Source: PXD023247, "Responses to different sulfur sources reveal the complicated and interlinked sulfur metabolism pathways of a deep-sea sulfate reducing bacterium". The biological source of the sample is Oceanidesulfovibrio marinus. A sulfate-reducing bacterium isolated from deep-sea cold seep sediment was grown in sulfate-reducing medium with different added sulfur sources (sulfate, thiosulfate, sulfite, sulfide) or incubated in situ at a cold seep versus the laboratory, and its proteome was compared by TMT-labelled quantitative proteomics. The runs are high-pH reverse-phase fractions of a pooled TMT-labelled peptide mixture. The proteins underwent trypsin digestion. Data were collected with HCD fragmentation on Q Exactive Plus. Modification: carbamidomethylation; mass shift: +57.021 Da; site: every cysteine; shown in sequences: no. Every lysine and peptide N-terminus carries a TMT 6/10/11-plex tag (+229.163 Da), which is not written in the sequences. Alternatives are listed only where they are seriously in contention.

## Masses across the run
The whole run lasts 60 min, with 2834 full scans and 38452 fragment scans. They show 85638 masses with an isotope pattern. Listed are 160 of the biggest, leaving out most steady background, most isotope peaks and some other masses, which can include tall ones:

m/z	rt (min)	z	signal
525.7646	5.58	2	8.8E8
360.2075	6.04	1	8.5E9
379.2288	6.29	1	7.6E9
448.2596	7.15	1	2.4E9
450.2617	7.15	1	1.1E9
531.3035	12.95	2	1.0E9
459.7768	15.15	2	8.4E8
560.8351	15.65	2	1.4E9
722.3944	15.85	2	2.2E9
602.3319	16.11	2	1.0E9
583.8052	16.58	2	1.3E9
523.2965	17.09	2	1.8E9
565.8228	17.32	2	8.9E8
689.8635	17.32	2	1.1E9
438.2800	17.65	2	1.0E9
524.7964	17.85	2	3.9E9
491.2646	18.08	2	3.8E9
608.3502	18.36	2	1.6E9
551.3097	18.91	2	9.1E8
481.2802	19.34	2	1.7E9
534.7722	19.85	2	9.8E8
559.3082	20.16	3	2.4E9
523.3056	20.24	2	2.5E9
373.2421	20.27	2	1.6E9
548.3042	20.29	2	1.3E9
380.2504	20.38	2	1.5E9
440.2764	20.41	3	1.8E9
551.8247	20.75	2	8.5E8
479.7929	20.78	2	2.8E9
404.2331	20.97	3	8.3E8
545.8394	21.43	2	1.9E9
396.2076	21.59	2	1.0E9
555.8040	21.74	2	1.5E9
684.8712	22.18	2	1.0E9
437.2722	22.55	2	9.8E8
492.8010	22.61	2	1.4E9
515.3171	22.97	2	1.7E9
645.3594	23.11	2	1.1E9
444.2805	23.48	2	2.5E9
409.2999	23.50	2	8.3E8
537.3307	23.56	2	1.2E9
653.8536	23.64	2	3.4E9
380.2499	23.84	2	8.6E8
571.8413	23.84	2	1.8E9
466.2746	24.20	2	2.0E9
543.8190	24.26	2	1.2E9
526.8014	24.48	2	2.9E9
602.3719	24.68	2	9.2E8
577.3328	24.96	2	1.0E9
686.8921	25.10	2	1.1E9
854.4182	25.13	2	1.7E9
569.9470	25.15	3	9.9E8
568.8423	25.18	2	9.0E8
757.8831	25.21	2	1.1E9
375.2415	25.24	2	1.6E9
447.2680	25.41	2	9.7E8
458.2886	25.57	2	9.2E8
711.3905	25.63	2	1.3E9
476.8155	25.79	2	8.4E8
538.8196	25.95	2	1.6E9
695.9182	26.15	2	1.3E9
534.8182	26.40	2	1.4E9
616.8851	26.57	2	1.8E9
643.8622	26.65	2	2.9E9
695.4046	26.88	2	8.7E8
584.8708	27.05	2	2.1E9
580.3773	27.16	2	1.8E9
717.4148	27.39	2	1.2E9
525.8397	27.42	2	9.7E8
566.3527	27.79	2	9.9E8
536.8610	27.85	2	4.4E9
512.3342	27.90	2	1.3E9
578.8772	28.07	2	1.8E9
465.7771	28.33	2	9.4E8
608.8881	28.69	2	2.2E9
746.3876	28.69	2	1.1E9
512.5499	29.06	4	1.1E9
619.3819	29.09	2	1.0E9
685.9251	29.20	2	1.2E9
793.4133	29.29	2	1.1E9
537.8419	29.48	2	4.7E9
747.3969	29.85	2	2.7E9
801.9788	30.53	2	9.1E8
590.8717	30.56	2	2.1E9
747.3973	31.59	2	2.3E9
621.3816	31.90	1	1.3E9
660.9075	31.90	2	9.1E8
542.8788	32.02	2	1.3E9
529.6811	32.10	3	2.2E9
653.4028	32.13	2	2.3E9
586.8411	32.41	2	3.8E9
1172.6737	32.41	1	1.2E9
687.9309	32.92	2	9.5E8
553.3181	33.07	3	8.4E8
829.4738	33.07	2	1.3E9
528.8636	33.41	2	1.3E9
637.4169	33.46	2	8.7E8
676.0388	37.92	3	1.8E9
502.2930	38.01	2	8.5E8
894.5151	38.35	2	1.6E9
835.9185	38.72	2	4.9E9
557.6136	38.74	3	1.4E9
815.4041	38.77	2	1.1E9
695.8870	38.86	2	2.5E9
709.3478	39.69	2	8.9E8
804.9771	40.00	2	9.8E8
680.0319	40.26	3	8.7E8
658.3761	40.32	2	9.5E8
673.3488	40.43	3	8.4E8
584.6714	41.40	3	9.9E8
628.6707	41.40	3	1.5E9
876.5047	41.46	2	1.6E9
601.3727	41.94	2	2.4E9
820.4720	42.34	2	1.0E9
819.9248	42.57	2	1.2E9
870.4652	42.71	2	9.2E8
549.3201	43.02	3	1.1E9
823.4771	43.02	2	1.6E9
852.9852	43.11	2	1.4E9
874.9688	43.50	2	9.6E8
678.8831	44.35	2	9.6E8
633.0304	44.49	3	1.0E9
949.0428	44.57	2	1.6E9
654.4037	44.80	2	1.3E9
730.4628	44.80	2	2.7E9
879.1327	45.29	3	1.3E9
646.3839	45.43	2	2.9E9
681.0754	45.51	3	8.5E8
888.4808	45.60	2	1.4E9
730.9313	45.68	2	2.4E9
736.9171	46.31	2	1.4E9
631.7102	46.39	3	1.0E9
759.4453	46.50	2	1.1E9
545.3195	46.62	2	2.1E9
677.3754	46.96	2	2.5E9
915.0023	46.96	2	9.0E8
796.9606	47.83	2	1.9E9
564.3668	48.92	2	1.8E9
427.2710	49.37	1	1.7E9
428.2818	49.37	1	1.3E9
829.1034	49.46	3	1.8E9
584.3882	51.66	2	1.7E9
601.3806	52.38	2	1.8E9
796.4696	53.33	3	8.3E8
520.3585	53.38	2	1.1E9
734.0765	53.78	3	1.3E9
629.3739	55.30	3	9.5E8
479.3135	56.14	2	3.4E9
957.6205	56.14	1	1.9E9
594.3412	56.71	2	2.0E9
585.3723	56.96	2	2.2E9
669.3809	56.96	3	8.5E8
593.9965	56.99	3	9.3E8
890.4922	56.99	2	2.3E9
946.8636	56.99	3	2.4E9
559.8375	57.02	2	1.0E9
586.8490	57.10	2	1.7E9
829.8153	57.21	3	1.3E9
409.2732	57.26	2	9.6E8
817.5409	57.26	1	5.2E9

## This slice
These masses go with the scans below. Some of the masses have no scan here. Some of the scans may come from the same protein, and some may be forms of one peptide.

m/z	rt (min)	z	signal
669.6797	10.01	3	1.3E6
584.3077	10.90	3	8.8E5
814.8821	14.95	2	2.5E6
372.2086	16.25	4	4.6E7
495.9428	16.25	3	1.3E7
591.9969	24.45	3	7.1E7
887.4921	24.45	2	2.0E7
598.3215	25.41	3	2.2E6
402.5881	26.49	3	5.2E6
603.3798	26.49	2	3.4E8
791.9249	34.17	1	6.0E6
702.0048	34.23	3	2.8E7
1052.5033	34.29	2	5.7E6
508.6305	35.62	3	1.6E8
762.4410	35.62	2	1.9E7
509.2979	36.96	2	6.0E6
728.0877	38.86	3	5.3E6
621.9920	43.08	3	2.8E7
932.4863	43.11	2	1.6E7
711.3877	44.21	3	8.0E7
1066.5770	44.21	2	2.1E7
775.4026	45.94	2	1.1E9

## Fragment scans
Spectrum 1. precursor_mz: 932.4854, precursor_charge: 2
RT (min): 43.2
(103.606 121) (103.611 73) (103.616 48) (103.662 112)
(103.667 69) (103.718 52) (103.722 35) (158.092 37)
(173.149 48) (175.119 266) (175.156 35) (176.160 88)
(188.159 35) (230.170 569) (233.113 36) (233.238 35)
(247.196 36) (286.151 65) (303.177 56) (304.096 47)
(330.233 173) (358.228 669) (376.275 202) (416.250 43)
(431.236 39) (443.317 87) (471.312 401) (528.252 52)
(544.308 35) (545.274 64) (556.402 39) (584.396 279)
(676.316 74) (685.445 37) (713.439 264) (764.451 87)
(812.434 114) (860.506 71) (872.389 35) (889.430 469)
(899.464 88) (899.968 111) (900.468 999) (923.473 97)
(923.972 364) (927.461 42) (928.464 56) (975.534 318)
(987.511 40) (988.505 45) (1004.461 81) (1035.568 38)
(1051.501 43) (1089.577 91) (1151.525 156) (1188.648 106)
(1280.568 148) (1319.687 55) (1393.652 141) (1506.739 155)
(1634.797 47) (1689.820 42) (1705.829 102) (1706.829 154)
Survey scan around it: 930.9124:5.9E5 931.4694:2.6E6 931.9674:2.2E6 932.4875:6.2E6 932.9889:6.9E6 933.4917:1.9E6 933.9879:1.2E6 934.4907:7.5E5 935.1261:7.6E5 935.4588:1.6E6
Sequence: QLLEFDNVMNQQR (99%)
From: Protein translocase subunit SecA (secA, A0A6P1ZP92)
Assigned peaks: y1 +R 175.119, y2 +Q 303.177, y3 +Q 431.236, y4 +N 545.274, y5 +M 676.316, y7 +NV 889.430, y8 +D 1004.461, y9 +F 1151.525, y10 +E 1280.568, y11 +L 1393.652, y12 +L 1506.739, b1 +Q 358.228, b2 +L 471.312, b3 +L 584.396, b4 +E 713.439, b5 +F 860.506, b6 +D 975.534, b7 +N 1089.577, b8 +V 1188.648, b9 +M 1319.687, y1-NH3 158.092, y2-NH3 286.151, y4-NH3 528.252, a1 330.233, a2 443.317, a3 556.402, a4 685.445, precursor-H2O(2+) 923.473, precursor-NH3(2+) 923.972, cleaved tag 230.170

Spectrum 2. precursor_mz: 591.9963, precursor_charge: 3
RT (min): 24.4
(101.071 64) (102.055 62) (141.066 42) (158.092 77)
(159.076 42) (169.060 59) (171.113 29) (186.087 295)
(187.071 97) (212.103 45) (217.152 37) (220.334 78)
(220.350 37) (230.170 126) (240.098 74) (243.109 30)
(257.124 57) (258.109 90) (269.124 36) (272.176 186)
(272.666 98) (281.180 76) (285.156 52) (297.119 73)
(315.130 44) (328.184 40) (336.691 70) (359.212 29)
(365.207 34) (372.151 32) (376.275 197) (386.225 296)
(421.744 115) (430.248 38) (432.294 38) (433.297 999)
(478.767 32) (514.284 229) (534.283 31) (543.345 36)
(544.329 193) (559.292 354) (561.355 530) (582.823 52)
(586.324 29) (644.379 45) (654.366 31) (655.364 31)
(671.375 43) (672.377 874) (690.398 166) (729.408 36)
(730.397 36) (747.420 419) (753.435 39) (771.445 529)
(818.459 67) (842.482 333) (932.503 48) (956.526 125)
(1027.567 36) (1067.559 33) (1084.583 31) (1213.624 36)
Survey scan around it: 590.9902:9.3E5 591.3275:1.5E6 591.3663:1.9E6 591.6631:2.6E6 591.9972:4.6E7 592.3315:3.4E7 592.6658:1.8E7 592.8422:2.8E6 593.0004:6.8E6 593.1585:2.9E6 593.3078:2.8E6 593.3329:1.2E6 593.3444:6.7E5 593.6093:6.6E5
Sequence: EAEIVANAGEQGK (99%)
From: Protein translocase subunit SecA (secA, A0A6P1ZP92)
Assigned peaks: y1 +K 376.275, y2 +G 433.297, y2(2+) 217.152, y3 +Q 561.355, y3(2+) 281.180, y4 +E 690.398, y5 +G 747.420, y6 +A 818.459, y7 +N 932.503, b1 +E 359.212, b2 +A 430.248, b3 +E 559.292, b4 +I 672.377, b5 +V 771.445, b6 +A 842.482, b7 +N 956.526, b8 +A 1027.567, b9 +G 1084.583, b10 +E 1213.624, y3-H2O 543.345, y3-NH3 544.329, y3-NH3(2+) 272.666, y5-H2O 729.408, y5-NH3 730.397, y5-H2O(2+) 365.207, b4-H2O 654.366, b5-H2O 753.435, b9-NH3 1067.559, a4 644.379, precursor-NH3(3+) 586.324, internal-AN-CO 158.092, internal-GE-CO 159.076, internal-GE-H2O 169.060, internal-VA 171.113, internal-AN 186.087, internal-GE 187.071, internal-EQ-H2O 240.098, internal-NAG 243.109, internal-ANA 257.124, internal-EQ 258.109, internal-VAN 285.156, internal-GEQ-H2O 297.119, internal-GEQ 315.130, internal-NAGE 372.151, immonium Q 101.071, immonium E 102.055, cleaved tag 230.170

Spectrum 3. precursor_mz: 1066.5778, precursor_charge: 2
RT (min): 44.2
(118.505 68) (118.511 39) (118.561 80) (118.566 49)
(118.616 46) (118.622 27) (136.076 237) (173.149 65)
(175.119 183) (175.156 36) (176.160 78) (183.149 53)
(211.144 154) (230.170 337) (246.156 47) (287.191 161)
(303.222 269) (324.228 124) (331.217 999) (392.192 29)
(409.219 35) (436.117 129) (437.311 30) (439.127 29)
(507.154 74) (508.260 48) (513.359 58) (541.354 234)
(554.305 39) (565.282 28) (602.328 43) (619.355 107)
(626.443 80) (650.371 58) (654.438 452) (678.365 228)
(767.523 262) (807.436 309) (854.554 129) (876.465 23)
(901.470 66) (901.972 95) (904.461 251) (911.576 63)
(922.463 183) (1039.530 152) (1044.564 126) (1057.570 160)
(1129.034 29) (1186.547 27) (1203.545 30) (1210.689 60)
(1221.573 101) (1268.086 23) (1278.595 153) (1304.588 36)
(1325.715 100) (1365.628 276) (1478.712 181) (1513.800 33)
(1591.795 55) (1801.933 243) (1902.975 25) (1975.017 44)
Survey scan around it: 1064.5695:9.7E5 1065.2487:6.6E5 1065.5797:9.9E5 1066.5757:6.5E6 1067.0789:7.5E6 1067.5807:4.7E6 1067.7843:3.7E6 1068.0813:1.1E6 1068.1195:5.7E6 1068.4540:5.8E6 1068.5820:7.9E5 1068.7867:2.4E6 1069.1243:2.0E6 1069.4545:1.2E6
Sequence: TPLIISGPSDDSTPLYAR (99%)
From: Protein translocase subunit SecA (secA, A0A6P1ZP92)
Assigned peaks: y1 +R 175.119, y2 +A 246.156, y3 +Y 409.219, y5 +PL 619.355, y7 +ST 807.436, y8 +D 922.463, y11 +PSD 1221.573, y12 +G 1278.595, y13 +S 1365.628, y14 +I 1478.712, y15 +I 1591.795, y17 +PL 1801.933, y17(2+) 901.470, b1 +T 331.217, b3 +PL 541.354, b4 +I 654.438, b5 +I 767.523, b6 +S 854.554, b7 +G 911.576, b10 +PSD 1210.689, b11 +D 1325.715, b13 +ST 1513.800, y3-NH3 392.192, y5-NH3 602.328, a1 303.222, a3 513.359, a4 626.443, precursor-H2O(2+) 1057.570, internal-PL-CO 183.149, internal-PL 211.144, internal-PLI 324.228, internal-PLII 437.311, immonium Y 136.076, cleaved tag 230.170, y17(2+) M+1 901.972

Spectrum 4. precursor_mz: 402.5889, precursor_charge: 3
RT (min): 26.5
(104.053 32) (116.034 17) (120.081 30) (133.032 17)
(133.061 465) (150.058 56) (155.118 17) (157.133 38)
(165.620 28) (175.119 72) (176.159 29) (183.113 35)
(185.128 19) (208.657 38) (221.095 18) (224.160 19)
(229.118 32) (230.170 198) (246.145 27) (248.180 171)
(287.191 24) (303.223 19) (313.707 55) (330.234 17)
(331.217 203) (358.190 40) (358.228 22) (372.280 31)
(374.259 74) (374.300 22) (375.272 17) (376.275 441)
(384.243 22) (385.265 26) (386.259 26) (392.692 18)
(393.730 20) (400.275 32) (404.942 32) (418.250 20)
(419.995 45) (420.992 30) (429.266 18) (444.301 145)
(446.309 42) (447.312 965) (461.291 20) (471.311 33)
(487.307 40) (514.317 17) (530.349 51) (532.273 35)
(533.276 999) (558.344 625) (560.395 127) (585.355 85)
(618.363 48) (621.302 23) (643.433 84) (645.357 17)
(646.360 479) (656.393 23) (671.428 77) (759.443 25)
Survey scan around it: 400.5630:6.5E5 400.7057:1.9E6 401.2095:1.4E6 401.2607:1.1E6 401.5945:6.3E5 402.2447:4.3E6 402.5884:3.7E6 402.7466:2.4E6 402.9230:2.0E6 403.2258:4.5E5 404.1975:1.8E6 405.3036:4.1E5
Sequence: TSDIIAK (99%)
From: TRAP transporter substrate-binding protein (E8L03_07090, A0ABX6NDM4)
Assigned peaks: y1 +K 376.275, y2 +A 447.312, y2(2+) 224.160, y3 +I 560.395, b1 +T 331.217, b2 +S 418.250, b3 +D 533.276, b4 +I 646.360, b5 +I 759.443, y6-H2O(2+) 429.266, a1 303.223, a4 618.363, internal-IA-CO 157.133, internal-IA 185.128, internal-DI 229.118, cleaved tag 230.170

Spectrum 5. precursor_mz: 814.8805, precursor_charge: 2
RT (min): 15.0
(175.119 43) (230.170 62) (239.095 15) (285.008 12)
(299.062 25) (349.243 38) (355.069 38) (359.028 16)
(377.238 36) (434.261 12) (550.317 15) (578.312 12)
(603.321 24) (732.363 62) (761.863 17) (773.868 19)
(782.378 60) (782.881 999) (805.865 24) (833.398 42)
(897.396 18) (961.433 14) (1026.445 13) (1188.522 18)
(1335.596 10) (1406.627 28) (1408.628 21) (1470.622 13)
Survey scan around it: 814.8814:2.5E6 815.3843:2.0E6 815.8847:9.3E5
Sequence: FGGSM[Oxidation]GDEQSNVR (99%)
From: TRAP transporter substrate-binding protein (E8L03_07090, A0ABX6NDM4)
Assigned peaks: y1 +R 175.119, y5 603.321, y6 +E 732.363, b1 +F 377.238, b2 +G 434.261, b4 +GS 578.312, b7 +M[Oxidation]GD 897.396, b8 +E 1026.445, y12-CH4SO 1188.522, b7-CH4SO 833.398, a1 349.243, a4 550.317, precursor-CH4SO(2+) 782.881, cleaved tag 230.170

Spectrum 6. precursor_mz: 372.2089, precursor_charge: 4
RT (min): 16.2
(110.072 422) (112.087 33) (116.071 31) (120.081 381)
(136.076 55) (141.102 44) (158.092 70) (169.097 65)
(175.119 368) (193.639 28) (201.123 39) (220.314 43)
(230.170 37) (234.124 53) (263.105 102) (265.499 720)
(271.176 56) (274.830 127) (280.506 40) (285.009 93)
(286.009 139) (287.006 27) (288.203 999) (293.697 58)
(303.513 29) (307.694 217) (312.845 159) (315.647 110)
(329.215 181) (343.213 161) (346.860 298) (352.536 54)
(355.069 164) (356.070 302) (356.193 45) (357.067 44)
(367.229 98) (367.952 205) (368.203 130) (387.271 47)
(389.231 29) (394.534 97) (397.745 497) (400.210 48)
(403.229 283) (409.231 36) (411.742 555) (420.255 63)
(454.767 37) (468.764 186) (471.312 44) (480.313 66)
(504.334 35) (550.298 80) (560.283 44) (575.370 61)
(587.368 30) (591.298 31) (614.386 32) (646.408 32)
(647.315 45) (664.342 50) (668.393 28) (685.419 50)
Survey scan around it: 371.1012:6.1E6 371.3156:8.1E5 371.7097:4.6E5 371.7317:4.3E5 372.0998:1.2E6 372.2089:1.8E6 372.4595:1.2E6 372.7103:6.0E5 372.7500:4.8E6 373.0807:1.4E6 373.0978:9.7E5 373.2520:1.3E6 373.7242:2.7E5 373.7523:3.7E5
Sequence: RVEAHNFDIR (99%)
From: Protein translocase subunit SecA (secA, A0A6P1ZP92)
Assigned peaks: y1 +R 175.119, y2 +I 288.203, y3 +D 403.229, y4 +F 550.298, y5 +N 664.342, b1(2+) +R 193.639, b3 +VE 614.386, b3(2+) 307.694, b4 +A 685.419, b4(2+) 343.213, b5(2+) +H 411.742, b5(3+) 274.830, b6(2+) +N 468.764, b6(3+) 312.845, b8(3+) +FD 400.210, y1-NH3 158.092, y2-NH3 271.176, y5-NH3 647.315, b4-NH3 668.393, b8-NH3(2+) 591.298, precursor-NH3(4+) 367.952, immonium H 110.072, immonium R-NH3 112.087, immonium F 120.081, cleaved tag 230.170, precursor-NH3(4+) M+1 368.203

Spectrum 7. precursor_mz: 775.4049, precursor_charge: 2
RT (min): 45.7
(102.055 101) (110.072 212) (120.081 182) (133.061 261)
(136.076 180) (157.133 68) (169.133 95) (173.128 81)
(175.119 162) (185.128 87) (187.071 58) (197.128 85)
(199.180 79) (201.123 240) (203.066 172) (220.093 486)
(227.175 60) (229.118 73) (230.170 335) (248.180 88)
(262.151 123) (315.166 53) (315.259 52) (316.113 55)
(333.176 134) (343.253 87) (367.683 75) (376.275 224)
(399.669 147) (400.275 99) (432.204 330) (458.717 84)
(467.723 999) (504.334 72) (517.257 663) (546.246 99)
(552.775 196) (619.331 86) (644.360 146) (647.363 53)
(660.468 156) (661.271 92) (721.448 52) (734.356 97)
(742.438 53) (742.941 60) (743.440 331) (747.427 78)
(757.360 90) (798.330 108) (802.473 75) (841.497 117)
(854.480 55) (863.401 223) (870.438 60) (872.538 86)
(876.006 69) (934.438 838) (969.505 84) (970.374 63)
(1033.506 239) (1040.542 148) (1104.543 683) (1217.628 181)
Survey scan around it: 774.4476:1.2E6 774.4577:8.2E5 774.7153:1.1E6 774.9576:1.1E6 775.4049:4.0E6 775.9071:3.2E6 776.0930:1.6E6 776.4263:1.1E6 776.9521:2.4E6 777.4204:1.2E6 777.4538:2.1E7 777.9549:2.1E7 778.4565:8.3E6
Sequence: EM[Oxidation]IDEAVAIISN (99%)
From: TRAP transporter substrate-binding protein (E8L03_07090, A0ABX6NDM4)
Assigned peaks: y1 +N 133.061, y2 +S 220.093, y3 +I 333.176, b3 +EM[Oxidation]I 619.331, b4 +D 734.356, b5 +E 863.401, b6 +A 934.438, b7 +V 1033.506, b8 +A 1104.543, b9 +I 1217.628, y2-NH3 203.066, y3-H2O 315.166, b6-CH4SO 870.438, b7-CH4SO 969.505, b8-CH4SO 1040.542, internal-DEA 316.113, immonium E 102.055, cleaved tag 230.170
Looks chimeric with: GLPELDGLNRPVLFYGETVHDNCPR [z=4] - y1 175.119, b2 400.275, y3 432.204, y4 546.246, y5 661.271, y6 798.330, b6 854.480

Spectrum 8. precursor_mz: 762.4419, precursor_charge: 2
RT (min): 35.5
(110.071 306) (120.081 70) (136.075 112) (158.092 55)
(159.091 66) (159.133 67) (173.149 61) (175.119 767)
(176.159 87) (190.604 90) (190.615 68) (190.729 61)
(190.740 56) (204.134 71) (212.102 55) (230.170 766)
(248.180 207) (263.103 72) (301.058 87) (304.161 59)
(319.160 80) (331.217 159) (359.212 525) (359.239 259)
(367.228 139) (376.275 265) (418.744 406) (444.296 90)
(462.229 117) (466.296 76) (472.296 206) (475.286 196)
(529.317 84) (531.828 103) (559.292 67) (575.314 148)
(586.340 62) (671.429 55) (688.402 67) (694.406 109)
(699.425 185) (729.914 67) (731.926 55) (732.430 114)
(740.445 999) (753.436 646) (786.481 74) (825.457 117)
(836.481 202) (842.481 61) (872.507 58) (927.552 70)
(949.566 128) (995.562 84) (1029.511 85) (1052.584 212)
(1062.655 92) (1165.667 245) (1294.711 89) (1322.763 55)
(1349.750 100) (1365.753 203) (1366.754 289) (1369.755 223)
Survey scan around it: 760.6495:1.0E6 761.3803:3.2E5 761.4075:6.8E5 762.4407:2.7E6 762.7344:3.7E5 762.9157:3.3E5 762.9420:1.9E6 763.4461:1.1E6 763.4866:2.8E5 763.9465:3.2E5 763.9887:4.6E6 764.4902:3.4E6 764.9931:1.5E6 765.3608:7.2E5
Sequence: ELGGLHILGTER (99%)
From: Protein translocase subunit SecA (secA, A0A6P1ZP92)
Assigned peaks: y1 +R 175.119, y2 +E 304.161, y4 +GT 462.229, y5 +L 575.314, y6 +I 688.402, y7 +H 825.457, y9 +GL 995.562, y10 +G 1052.584, y11 +L 1165.667, b1 +E 359.212, b2 +L 472.296, b3 +G 529.317, b4 +G 586.340, b5 +L 699.425, b6 +H 836.481, b6(2+) 418.744, b7 +I 949.566, b7(2+) 475.286, b8 +L 1062.655, b8(2+) 531.828, b11 +GTE 1349.750, y1-NH3 158.092, a1 331.217, a2 444.296, a5 671.429, precursor-H2O(2+) 753.436, immonium H 110.071, cleaved tag 230.170

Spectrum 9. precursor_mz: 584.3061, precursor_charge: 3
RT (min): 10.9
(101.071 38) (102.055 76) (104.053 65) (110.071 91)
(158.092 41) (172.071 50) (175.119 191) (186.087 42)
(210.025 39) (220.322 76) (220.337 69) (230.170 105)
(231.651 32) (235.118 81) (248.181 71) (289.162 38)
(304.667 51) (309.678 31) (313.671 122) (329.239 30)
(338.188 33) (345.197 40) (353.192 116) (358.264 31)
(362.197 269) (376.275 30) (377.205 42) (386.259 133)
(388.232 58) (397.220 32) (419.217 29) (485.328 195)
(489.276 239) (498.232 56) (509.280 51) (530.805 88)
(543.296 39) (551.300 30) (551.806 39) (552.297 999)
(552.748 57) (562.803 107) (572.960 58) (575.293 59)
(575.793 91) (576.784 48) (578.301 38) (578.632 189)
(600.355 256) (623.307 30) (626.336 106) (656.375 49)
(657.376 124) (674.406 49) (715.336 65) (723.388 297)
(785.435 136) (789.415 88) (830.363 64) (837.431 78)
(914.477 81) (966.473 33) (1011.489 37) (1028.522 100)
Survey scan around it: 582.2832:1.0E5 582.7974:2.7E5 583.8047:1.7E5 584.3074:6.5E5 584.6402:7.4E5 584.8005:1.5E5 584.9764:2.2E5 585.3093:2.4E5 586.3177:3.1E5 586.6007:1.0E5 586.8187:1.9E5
Sequence: GVVDGQENPHTVNR (99%)
From: TRAP transporter substrate-binding protein (E8L03_07090, A0ABX6NDM4)
Assigned peaks: y1 +R 175.119, y2 +N 289.162, y3 +V 388.232, y4 +T 489.276, y5 +H 626.336, y5(2+) 313.671, y6 +P 723.388, y6(2+) 362.197, y7 +N 837.431, y7(2+) 419.217, y8 +E 966.473, b2 +GV 386.259, b3 +V 485.328, b4 +D 600.355, b5 +G 657.376, b6 +Q 785.435, b7 +E 914.477, b8 +N 1028.522, y1-NH3 158.092, y5-H2O(2+) 304.667, y6-H2O(2+) 353.192, b8-NH3 1011.489, b10-NH3(2+) 623.307, a2 358.264, precursor-H2O(3+) 578.301, precursor-NH3(3+) 578.632, internal-GQ 186.087, internal-PH 235.118, immonium Q 101.071, immonium E 102.055, immonium H 110.071, cleaved tag 230.170

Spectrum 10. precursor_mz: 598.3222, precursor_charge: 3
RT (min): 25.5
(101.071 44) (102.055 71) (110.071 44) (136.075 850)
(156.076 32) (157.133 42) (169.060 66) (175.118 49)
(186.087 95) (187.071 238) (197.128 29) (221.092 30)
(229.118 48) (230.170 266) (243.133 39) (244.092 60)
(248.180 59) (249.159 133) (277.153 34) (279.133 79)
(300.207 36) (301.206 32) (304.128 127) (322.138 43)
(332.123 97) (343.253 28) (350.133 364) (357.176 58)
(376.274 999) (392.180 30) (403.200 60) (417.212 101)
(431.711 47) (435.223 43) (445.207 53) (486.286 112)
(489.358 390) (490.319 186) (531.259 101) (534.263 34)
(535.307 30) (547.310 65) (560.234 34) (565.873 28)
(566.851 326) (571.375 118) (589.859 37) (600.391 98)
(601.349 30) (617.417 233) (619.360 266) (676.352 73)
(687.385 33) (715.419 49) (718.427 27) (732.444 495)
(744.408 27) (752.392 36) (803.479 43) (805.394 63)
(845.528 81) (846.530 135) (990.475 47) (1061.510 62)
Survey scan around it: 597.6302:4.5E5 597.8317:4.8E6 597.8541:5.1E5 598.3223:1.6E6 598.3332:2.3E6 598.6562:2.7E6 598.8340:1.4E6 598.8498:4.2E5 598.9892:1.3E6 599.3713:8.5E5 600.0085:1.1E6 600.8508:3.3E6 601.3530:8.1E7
Sequence: LGM[Oxidation]EEGQAIENK (99%)
From: Protein translocase subunit SecA (secA, A0A6P1ZP92)
Assigned peaks: y1 +K 376.274, y2 +N 490.319, y3 +E 619.360, y4 +I 732.444, y5 +A 803.479, b1 +L 343.253, b3 +GM[Oxidation] 547.310, b4 +E 676.352, b5 +E 805.394, b7 +GQ 990.475, b8 +A 1061.510, y3-H2O 601.349, y4-NH3 715.419, internal-IEN 357.176, immonium Q 101.071, immonium E 102.055, cleaved tag 230.170

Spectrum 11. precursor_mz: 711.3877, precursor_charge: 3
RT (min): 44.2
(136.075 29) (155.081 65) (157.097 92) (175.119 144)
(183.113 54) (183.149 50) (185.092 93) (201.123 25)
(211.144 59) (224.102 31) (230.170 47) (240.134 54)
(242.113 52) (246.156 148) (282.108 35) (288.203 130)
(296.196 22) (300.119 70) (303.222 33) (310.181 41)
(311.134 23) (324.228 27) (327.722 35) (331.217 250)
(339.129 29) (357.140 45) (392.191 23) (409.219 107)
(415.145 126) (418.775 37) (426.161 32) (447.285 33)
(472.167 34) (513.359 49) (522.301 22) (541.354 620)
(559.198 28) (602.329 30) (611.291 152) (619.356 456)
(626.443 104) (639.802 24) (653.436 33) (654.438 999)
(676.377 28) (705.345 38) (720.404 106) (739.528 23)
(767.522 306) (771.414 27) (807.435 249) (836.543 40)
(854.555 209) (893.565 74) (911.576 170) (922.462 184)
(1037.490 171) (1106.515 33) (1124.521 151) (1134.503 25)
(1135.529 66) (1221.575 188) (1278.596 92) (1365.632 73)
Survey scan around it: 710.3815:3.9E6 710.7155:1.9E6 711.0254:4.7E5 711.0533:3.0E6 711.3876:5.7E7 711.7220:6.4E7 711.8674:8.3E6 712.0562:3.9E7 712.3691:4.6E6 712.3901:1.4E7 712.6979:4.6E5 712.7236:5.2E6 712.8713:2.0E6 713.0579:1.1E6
The same neutral mass as scan 3, at another charge and at about the same time. Shared peaks include that scan's y2, y3, y5, y7, y8, y11, y12 and y13.
Sequence: TPLIISGPSDDSTPLYAR (99%)
From: Protein translocase subunit SecA (secA, A0A6P1ZP92)
Assigned peaks: y1 +R 175.119, y2 +A 246.156, y3 +Y 409.219, y4 +L 522.301, y5 +P 619.356, y5(2+) 310.181, y6 +T 720.404, y7 +S 807.435, y8 +D 922.462, y9 +D 1037.490, y10 +S 1124.521, y11 +P 1221.575, y11(2+) 611.291, y12 +G 1278.596, y12(2+) 639.802, y13 +S 1365.632, b1 +T 331.217, b3 +PL 541.354, b4 +I 654.438, b5 +I 767.522, b6 +S 854.555, b7 +G 911.576, y3-NH3 392.191, y5-NH3 602.329, y10-H2O 1106.515, b6-H2O 836.543, b7-H2O 893.565, a1 303.222, a3 513.359, a4 626.443, a5 739.528, internal-GP 155.081, internal-PS-CO 157.097, internal-IS-H2O 183.113, internal-PL-CO 183.149, internal-PS 185.092, internal-IS 201.123, internal-PL 211.144, internal-SGP-H2O 224.102, internal-SGP 242.113, internal-PSD-H2O 282.108, internal-PSD 300.119, internal-PLI 324.228, internal-GPSD 357.140, internal-PSDD 415.145, immonium Y 136.075, cleaved tag 230.170

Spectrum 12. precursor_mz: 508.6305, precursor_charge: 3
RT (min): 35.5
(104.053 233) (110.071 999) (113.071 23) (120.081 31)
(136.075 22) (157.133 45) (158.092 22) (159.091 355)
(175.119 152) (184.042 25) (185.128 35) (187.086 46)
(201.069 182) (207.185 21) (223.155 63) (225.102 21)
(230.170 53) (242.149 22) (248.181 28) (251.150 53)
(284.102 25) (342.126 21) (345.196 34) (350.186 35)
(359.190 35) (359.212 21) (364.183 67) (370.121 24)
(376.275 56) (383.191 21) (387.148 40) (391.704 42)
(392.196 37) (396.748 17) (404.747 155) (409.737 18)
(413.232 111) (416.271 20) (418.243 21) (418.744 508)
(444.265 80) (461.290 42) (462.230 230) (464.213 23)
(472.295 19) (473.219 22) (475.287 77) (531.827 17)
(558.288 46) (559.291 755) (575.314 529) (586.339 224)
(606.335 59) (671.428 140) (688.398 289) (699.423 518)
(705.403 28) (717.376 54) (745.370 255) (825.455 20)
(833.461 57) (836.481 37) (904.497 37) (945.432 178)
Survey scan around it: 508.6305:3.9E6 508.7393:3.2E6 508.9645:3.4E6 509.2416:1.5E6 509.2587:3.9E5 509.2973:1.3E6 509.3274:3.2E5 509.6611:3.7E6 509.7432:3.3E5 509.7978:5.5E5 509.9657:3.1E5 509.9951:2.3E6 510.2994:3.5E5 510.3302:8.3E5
The same neutral mass as scan 8, in a different charge state and at about the same time. The peaks in common include scan 8's b6(2+), b7(2+), b8(2+), y1, y4, y5, y6 and y7.
Sequence: ELGGLHILGTER (99%)
From: Protein translocase subunit SecA (secA, A0A6P1ZP92)
Assigned peaks: y1 +R 175.119, y4 +GTE 462.230, y5 +L 575.314, y6 +I 688.398, y7 +H 825.455, y7(2+) 413.232, b1 +E 359.212, b2 +L 472.295, b4 +GG 586.339, b5 +L 699.423, b6 +H 836.481, b6(2+) 418.744, b7(2+) +I 475.287, b8(2+) +L 531.827, y1-NH3 158.092, y5-NH3 558.288, b6-H2O(2+) 409.737, a5 671.428, internal-LH-CO 223.155, internal-LH 251.150, immonium H 110.071, cleaved tag 230.170

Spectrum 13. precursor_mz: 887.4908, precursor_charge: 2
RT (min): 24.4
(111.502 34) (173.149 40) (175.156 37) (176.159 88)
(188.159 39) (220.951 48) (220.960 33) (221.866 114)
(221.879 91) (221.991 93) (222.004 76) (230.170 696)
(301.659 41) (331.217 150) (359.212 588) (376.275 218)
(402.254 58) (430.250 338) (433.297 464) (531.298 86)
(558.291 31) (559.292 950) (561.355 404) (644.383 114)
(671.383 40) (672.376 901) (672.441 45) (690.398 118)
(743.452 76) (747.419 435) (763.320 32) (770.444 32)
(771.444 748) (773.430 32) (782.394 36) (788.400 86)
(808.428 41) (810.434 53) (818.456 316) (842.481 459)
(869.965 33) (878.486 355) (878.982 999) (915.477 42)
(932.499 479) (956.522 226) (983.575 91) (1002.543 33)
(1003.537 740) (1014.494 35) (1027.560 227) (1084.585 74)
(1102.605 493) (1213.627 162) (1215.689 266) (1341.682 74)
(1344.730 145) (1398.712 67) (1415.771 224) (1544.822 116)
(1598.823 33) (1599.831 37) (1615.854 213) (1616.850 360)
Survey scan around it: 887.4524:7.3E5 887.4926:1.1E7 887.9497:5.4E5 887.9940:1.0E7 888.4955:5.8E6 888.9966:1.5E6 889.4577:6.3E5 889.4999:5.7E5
The same neutral mass as scan 2, in a different charge state and at about the same time. Shared peaks include scan 2's b10, y1, y2, y3, y4, y5, y6 and y7.
Sequence: EAEIVANAGEQGK (99%)
From: Protein translocase subunit SecA (secA, A0A6P1ZP92)
Assigned peaks: y1 +K 376.275, y2 +G 433.297, y3 +Q 561.355, y4 +E 690.398, y5 +G 747.419, y6 +A 818.456, y7 +N 932.499, y8 +A 1003.537, y9 +V 1102.605, y10 +I 1215.689, y11 +E 1344.730, y12 +A 1415.771, b1 +E 359.212, b2 +A 430.250, b3 +E 559.292, b4 +I 672.376, b5 +V 771.444, b6 +A 842.481, b7 +N 956.522, b8 +A 1027.560, b9 +G 1084.585, b10 +E 1213.627, b11 +Q 1341.682, b12 +G 1398.712, y7-NH3 915.477, a1 331.217, a2 402.254, a3 531.298, a4 644.383, a5 743.452, precursor-H2O(2+) 878.486, precursor-NH3(2+) 878.982, cleaved tag 230.170

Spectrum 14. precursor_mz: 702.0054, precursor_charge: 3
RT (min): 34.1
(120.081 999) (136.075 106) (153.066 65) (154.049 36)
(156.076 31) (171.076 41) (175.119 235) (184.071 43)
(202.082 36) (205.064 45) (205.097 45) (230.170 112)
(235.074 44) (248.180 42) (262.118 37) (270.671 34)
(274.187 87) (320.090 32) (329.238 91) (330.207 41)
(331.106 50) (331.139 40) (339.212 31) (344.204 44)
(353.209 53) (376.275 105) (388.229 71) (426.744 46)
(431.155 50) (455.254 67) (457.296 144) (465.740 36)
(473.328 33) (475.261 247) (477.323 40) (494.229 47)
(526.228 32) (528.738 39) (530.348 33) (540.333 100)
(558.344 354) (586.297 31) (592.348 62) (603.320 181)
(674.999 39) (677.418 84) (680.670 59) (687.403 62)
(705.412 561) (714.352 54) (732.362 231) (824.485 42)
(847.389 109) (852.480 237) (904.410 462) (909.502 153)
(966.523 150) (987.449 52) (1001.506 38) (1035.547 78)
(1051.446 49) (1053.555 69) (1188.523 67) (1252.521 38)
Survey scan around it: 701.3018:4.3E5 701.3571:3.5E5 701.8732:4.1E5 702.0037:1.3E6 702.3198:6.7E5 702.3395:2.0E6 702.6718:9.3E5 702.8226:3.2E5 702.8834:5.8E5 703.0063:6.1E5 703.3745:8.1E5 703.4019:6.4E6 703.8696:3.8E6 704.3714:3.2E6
Relative to scan 5, this peptide measures about 475.25 Da heavier. Recurring here: that scan's y1, y5 and y6. Moved by the same mass: scan 5's b1 to 852.480 (b5 here), b2 to 909.502 (b6 here), b4 to 1053.555 (b8 here).
Sequence: VQTFFGGSM[Oxidation]GDEQSNVR (99%)
From: TRAP transporter substrate-binding protein (E8L03_07090, A0ABX6NDM4)
Assigned peaks: y1 +R 175.119, y2 +V 274.187, y3 +N 388.229, y4 +S 475.261, y5 +Q 603.320, y6 +E 732.362, y7 +D 847.389, y8 +G 904.410, y9 +M[Oxidation] 1051.446, y9(2+) 526.228, y12 +GGS 1252.521, b1 +V 329.238, b2 +Q 457.296, b3 +T 558.344, b4 +F 705.412, b5 +F 852.480, b6 +G 909.502, b7 +G 966.523, b8 +S 1053.555, y5-NH3 586.297, y6-H2O 714.352, y9-CH4SO 987.449, y9-CH4SO(2+) 494.229, y12-CH4SO 1188.523, b3-H2O 540.333, b4-H2O 687.403, b8-H2O 1035.547, a3 530.348, a4 677.418, a5 824.485, precursor-CH4SO(3+) 680.670, internal-SN-H2O 184.071, internal-SN 202.082, internal-M[Oxidation]G 205.064, internal-FG 205.097, internal-SM[Oxidation] 235.074, internal-FGG 262.118, internal-M[Oxidation]GD 320.090, immonium F 120.081, cleaved tag 230.170

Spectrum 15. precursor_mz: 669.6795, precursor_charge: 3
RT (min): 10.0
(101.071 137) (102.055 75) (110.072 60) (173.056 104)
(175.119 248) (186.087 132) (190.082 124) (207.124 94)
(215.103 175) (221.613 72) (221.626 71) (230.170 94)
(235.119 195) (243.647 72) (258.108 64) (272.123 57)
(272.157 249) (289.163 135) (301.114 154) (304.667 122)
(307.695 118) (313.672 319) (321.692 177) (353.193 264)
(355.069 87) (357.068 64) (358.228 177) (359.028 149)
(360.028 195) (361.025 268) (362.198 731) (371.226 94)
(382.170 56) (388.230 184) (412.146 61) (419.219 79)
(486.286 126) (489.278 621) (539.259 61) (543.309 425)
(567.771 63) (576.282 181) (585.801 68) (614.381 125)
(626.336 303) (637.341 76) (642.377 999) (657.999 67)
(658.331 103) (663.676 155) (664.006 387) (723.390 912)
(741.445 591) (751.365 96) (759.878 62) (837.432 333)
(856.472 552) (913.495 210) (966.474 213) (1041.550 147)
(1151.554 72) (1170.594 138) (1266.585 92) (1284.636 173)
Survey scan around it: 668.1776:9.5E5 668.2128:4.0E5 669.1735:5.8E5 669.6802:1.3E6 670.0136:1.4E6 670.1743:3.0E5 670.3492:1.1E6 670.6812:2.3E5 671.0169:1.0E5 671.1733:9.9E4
Against scan 9, this peptide measures about 256.12 Da heavier. The peaks in common include scan 9's y4, y5, y5(2+), y6, y6(2+), y7, y7(2+) and y8. Shifted by that mass: scan 9's b2 to 642.377 (b4 here), b3 to 741.445 (b5 here), b4 to 856.472 (b6 here), b5 to 913.495 (b7 here), b6 to 1041.550 (b8 here).
Sequence: QQGVVDGQENPHTVNR (99%)
From: TRAP transporter substrate-binding protein (E8L03_07090, A0ABX6NDM4)
Assigned peaks: y1 +R 175.119, y2 +N 289.163, y3 +V 388.230, y4 +T 489.278, y5 +H 626.336, y5(2+) 313.672, y6 +P 723.390, y6(2+) 362.198, y7 +N 837.432, y7(2+) 419.219, y8 +E 966.474, y10 +GQ 1151.554, y10(2+) 576.282, y11 +D 1266.585, b1 +Q 358.228, b2 +Q 486.286, b3 +G 543.309, b4 +V 642.377, b5 +V 741.445, b6 +D 856.472, b7 +G 913.495, b8 +Q 1041.550, b9 +E 1170.594, b10 +N 1284.636, b12(2+) +PH 759.878, y5-H2O(2+) 304.667, y6-H2O(2+) 353.193, y9-NH3(2+) 539.259, y10-NH3(2+) 567.771, b12-NH3(2+) 751.365, a4 614.381, precursor-H2O(3+) 663.676, precursor-NH3(3+) 664.006, internal-DG 173.056, internal-QG 186.087, internal-PH-CO 207.124, internal-VD 215.103, internal-PH 235.119, internal-QE 258.108, internal-VDG 272.123, internal-DGQ 301.114, immonium Q 101.071, immonium E 102.055, immonium H 110.072, cleaved tag 230.170

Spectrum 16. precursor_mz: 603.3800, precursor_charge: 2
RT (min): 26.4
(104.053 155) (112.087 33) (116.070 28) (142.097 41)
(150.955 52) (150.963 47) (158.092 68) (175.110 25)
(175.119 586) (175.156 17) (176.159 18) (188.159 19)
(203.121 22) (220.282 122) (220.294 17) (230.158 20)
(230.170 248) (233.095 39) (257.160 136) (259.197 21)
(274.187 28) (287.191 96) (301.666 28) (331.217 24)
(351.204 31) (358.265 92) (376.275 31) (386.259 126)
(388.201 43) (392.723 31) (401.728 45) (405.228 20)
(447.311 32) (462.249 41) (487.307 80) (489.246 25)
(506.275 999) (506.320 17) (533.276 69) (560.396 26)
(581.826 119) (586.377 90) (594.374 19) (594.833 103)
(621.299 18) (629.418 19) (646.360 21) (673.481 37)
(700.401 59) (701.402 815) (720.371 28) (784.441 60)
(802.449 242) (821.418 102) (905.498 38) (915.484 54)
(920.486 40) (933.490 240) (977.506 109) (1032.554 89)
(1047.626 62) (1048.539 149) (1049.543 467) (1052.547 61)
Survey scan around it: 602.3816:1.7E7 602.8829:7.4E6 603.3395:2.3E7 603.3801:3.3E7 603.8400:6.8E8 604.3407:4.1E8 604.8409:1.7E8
The same neutral mass as scan 4, in a different charge state and at about the same time. Shared peaks include that scan's b1, b3, b4, y1, y2 and y3.
Sequence: TSDIIAK (90%)
From: TRAP transporter substrate-binding protein (E8L03_07090, A0ABX6NDM4)
Assigned peaks: y1 +K 376.275, y2 +A 447.311, y3 +I 560.396, y4 +I 673.481, b1 +T 331.217, b3 +SD 533.276, b4 +I 646.360, y1-H2O 358.265, precursor-H2O(2+) 594.374, cleaved tag 230.170
Looks chimeric with: GVTVDTMVR [z=2] - y1 175.119, y2 274.187, b2 386.259, y3 405.228, b3 487.307, y4 506.275, b4 586.377, y5 621.299, b5 701.402, y6 720.371, b6 802.449, y7 821.418, y8 920.486, b7 933.490, b8 1032.554

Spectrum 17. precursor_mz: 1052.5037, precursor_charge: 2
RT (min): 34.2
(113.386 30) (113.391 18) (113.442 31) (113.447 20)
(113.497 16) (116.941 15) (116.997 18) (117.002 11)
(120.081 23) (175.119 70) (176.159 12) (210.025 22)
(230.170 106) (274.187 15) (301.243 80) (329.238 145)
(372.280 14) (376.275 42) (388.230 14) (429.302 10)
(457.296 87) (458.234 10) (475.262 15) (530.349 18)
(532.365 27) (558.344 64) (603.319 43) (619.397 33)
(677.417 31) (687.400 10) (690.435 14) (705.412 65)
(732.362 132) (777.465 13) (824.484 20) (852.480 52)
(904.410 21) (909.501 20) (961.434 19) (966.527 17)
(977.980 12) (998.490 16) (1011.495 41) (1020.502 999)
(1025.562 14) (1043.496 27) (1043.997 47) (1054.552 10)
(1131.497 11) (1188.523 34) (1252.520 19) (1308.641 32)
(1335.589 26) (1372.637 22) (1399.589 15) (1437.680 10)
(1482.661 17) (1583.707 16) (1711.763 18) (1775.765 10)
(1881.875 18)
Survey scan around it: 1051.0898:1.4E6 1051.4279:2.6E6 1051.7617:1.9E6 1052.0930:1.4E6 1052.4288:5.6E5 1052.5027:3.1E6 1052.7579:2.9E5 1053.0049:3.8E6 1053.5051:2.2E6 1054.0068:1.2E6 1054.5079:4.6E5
The same neutral mass as scan 14, in a different charge state and at about the same time. Shared peaks include that scan's y1, y2, y3, y4, y5, y6, y8 and y12.
Sequence: VQTFFGGSM[Oxidation]GDEQSNVR (99%)
From: TRAP transporter substrate-binding protein (E8L03_07090, A0ABX6NDM4)
Assigned peaks: y1 +R 175.119, y2 +V 274.187, y3 +N 388.230, y4 +S 475.262, y5 +Q 603.319, y6 +E 732.362, y8 +GD 904.410, y12 1252.520, y13 +F 1399.589, y16 +QTF 1775.765, b1 +V 329.238, b2 +Q 457.296, b3 +T 558.344, b4 +F 705.412, b5 +F 852.480, b6 +G 909.501, b7 +G 966.527, b11 1372.637, y4-NH3 458.234, y11-CH4SO 1131.497, y12-CH4SO 1188.523, y13-CH4SO 1335.589, y14-CH4SO 1482.661, y15-CH4SO 1583.707, y16-CH4SO 1711.763, b4-H2O 687.400, b11-CH4SO 1308.641, b12-CH4SO 1437.680, a1 301.243, a2 429.302, a3 530.349, a4 677.417, a5 824.484, precursor-CH4SO(2+) 1020.502, precursor-H2O(2+) 1043.496, immonium F 120.081, cleaved tag 230.170, precursor-H2O(2+) M+1 1043.997

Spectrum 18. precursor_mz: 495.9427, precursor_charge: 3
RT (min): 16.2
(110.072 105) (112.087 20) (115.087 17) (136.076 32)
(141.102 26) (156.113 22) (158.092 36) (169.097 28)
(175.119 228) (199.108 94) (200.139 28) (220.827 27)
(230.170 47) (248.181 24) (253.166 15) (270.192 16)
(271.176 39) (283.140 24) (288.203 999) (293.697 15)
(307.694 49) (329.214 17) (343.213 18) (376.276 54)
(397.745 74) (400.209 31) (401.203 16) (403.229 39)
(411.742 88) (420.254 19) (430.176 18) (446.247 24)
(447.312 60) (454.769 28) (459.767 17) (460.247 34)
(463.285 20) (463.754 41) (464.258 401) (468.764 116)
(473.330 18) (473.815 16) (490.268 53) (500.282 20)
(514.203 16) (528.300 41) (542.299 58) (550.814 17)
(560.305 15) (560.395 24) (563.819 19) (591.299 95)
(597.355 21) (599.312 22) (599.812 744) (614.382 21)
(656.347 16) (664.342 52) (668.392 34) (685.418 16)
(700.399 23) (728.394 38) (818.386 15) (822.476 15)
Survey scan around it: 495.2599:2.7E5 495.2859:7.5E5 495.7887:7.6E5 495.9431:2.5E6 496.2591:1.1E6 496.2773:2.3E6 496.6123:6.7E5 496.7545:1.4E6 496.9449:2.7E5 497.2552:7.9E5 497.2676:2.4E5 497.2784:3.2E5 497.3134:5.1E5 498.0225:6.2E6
The same neutral mass as scan 6, in a different charge state and at about the same time. Shared peaks include scan 6's b4, b4(2+), b5(2+), b6(2+), y1, y2, y3 and y5.
Sequence: RVEAHNFDIR (99%)
From: Protein translocase subunit SecA (secA, A0A6P1ZP92)
Assigned peaks: y1 +R 175.119, y2 +I 288.203, y3 +D 403.229, y5 +NF 664.342, y6(2+) +H 401.203, b3 +RVE 614.382, b3(2+) 307.694, b4 +A 685.418, b4(2+) 343.213, b5 +H 822.476, b5(2+) 411.742, b6(2+) +N 468.764, b7(2+) +F 542.299, b8(2+) +D 599.812, b9(2+) +I 656.347, y1-NH3 158.092, y2-H2O 270.192, y2-NH3 271.176, b3-NH3 597.355, b4-NH3 668.392, b6-NH3(2+) 460.247, b8-NH3(2+) 591.299, precursor-NH3(3+) 490.268, internal-HNFD 514.203, immonium H 110.072, immonium R-NH3 112.087, cleaved tag 230.170

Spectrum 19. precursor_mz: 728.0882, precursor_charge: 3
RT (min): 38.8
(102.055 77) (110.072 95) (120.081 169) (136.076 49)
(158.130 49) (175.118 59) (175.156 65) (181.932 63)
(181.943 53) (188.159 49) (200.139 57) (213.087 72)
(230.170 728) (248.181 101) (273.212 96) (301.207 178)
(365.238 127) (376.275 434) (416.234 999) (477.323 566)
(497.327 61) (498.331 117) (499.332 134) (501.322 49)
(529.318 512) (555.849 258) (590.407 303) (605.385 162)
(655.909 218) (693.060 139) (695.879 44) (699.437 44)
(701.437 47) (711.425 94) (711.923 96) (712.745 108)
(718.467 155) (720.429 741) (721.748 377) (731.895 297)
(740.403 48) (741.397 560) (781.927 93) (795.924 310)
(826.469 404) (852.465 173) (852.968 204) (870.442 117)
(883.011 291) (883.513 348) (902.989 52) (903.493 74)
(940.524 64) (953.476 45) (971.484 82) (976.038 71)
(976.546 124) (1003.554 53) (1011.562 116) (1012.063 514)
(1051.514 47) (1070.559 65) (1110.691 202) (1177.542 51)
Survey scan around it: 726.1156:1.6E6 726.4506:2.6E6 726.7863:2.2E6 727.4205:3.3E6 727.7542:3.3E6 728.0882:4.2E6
Sequence: none found

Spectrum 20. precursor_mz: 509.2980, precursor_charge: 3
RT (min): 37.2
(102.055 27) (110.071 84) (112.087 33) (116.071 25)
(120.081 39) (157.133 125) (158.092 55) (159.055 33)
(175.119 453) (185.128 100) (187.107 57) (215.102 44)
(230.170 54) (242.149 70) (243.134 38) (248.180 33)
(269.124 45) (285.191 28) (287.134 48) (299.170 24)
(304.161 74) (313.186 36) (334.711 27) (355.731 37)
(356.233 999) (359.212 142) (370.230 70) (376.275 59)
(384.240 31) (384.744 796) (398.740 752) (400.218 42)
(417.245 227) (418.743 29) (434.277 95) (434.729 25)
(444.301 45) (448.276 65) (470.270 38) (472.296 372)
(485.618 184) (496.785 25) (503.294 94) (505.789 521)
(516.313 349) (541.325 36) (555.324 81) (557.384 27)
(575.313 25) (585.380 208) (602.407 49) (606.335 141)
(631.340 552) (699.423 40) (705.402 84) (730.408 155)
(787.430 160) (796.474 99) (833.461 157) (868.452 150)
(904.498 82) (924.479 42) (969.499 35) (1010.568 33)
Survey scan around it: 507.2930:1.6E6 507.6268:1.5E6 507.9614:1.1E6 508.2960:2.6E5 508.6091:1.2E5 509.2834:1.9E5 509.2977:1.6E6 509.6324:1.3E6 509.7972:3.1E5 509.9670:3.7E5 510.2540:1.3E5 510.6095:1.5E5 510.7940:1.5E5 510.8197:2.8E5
Sequence: ELGGLHILGTER at M+2 (99%)
From: Protein translocase subunit SecA (secA, A0A6P1ZP92)
Assigned peaks: y1 +R 175.119, y2 +E 304.161, y5 +LGT 575.313, b1 +E 359.212, b2 +L 472.296, b5 +GGL 699.423, b6(2+) +H 418.743, y1-NH3 158.092, y2-NH3 287.134, a2 444.301, immonium E 102.055, immonium H 110.071, immonium R-NH3 112.087, cleaved tag 230.170

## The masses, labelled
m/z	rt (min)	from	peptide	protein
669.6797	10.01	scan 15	QQGVVDGQENPHTVNR	TRAP transporter substrate-binding protein (A0ABX6NDM4)
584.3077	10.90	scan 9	GVVDGQENPHTVNR	TRAP transporter substrate-binding protein (A0ABX6NDM4)
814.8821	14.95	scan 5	FGGSM[Oxidation]GDEQSNVR	TRAP transporter substrate-binding protein (A0ABX6NDM4)
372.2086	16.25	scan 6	RVEAHNFDIR	secA
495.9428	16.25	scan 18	RVEAHNFDIR	secA
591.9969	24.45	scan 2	EAEIVANAGEQGK	secA
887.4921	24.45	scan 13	EAEIVANAGEQGK	secA
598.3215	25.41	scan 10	LGM[Oxidation]EEGQAIENK	secA
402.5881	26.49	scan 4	TSDIIAK	TRAP transporter substrate-binding protein (A0ABX6NDM4)
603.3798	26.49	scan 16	TSDIIAK	TRAP transporter substrate-binding protein (A0ABX6NDM4)
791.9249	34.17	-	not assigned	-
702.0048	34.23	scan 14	VQTFFGGSM[Oxidation]GDEQSNVR	TRAP transporter substrate-binding protein (A0ABX6NDM4)
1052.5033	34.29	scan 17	VQTFFGGSM[Oxidation]GDEQSNVR	TRAP transporter substrate-binding protein (A0ABX6NDM4)
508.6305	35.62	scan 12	ELGGLHILGTER	secA
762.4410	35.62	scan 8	ELGGLHILGTER	secA
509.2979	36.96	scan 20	ELGGLHILGTER at M+2	secA
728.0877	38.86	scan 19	not assigned	-
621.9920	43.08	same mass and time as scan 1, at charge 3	QLLEFDNVMNQQR	secA
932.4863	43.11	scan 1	QLLEFDNVMNQQR	secA
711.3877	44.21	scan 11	TPLIISGPSDDSTPLYAR	secA
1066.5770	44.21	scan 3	TPLIISGPSDDSTPLYAR	secA
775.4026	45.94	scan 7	EM[Oxidation]IDEAVAIISN	TRAP transporter substrate-binding protein (A0ABX6NDM4)

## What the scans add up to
- Scans 1, 2, 3, 6, 8, 10, 11, 12, 13, 18 and 20: 6 peptides of Protein translocase subunit SecA (secA, A0A6P1ZP92). These scans cover residues 221-238, 469-481, 503-514, 563-574, 586-595 and 597-609 of its 839 residues.
- Scans 4, 5, 7, 9, 14, 15, 16 and 17: 6 peptides of TRAP transporter substrate-binding protein (E8L03_07090, A0ABX6NDM4). These scans cover residues 63-79, 131-137, 204-219 and 321-332 of its 332 residues.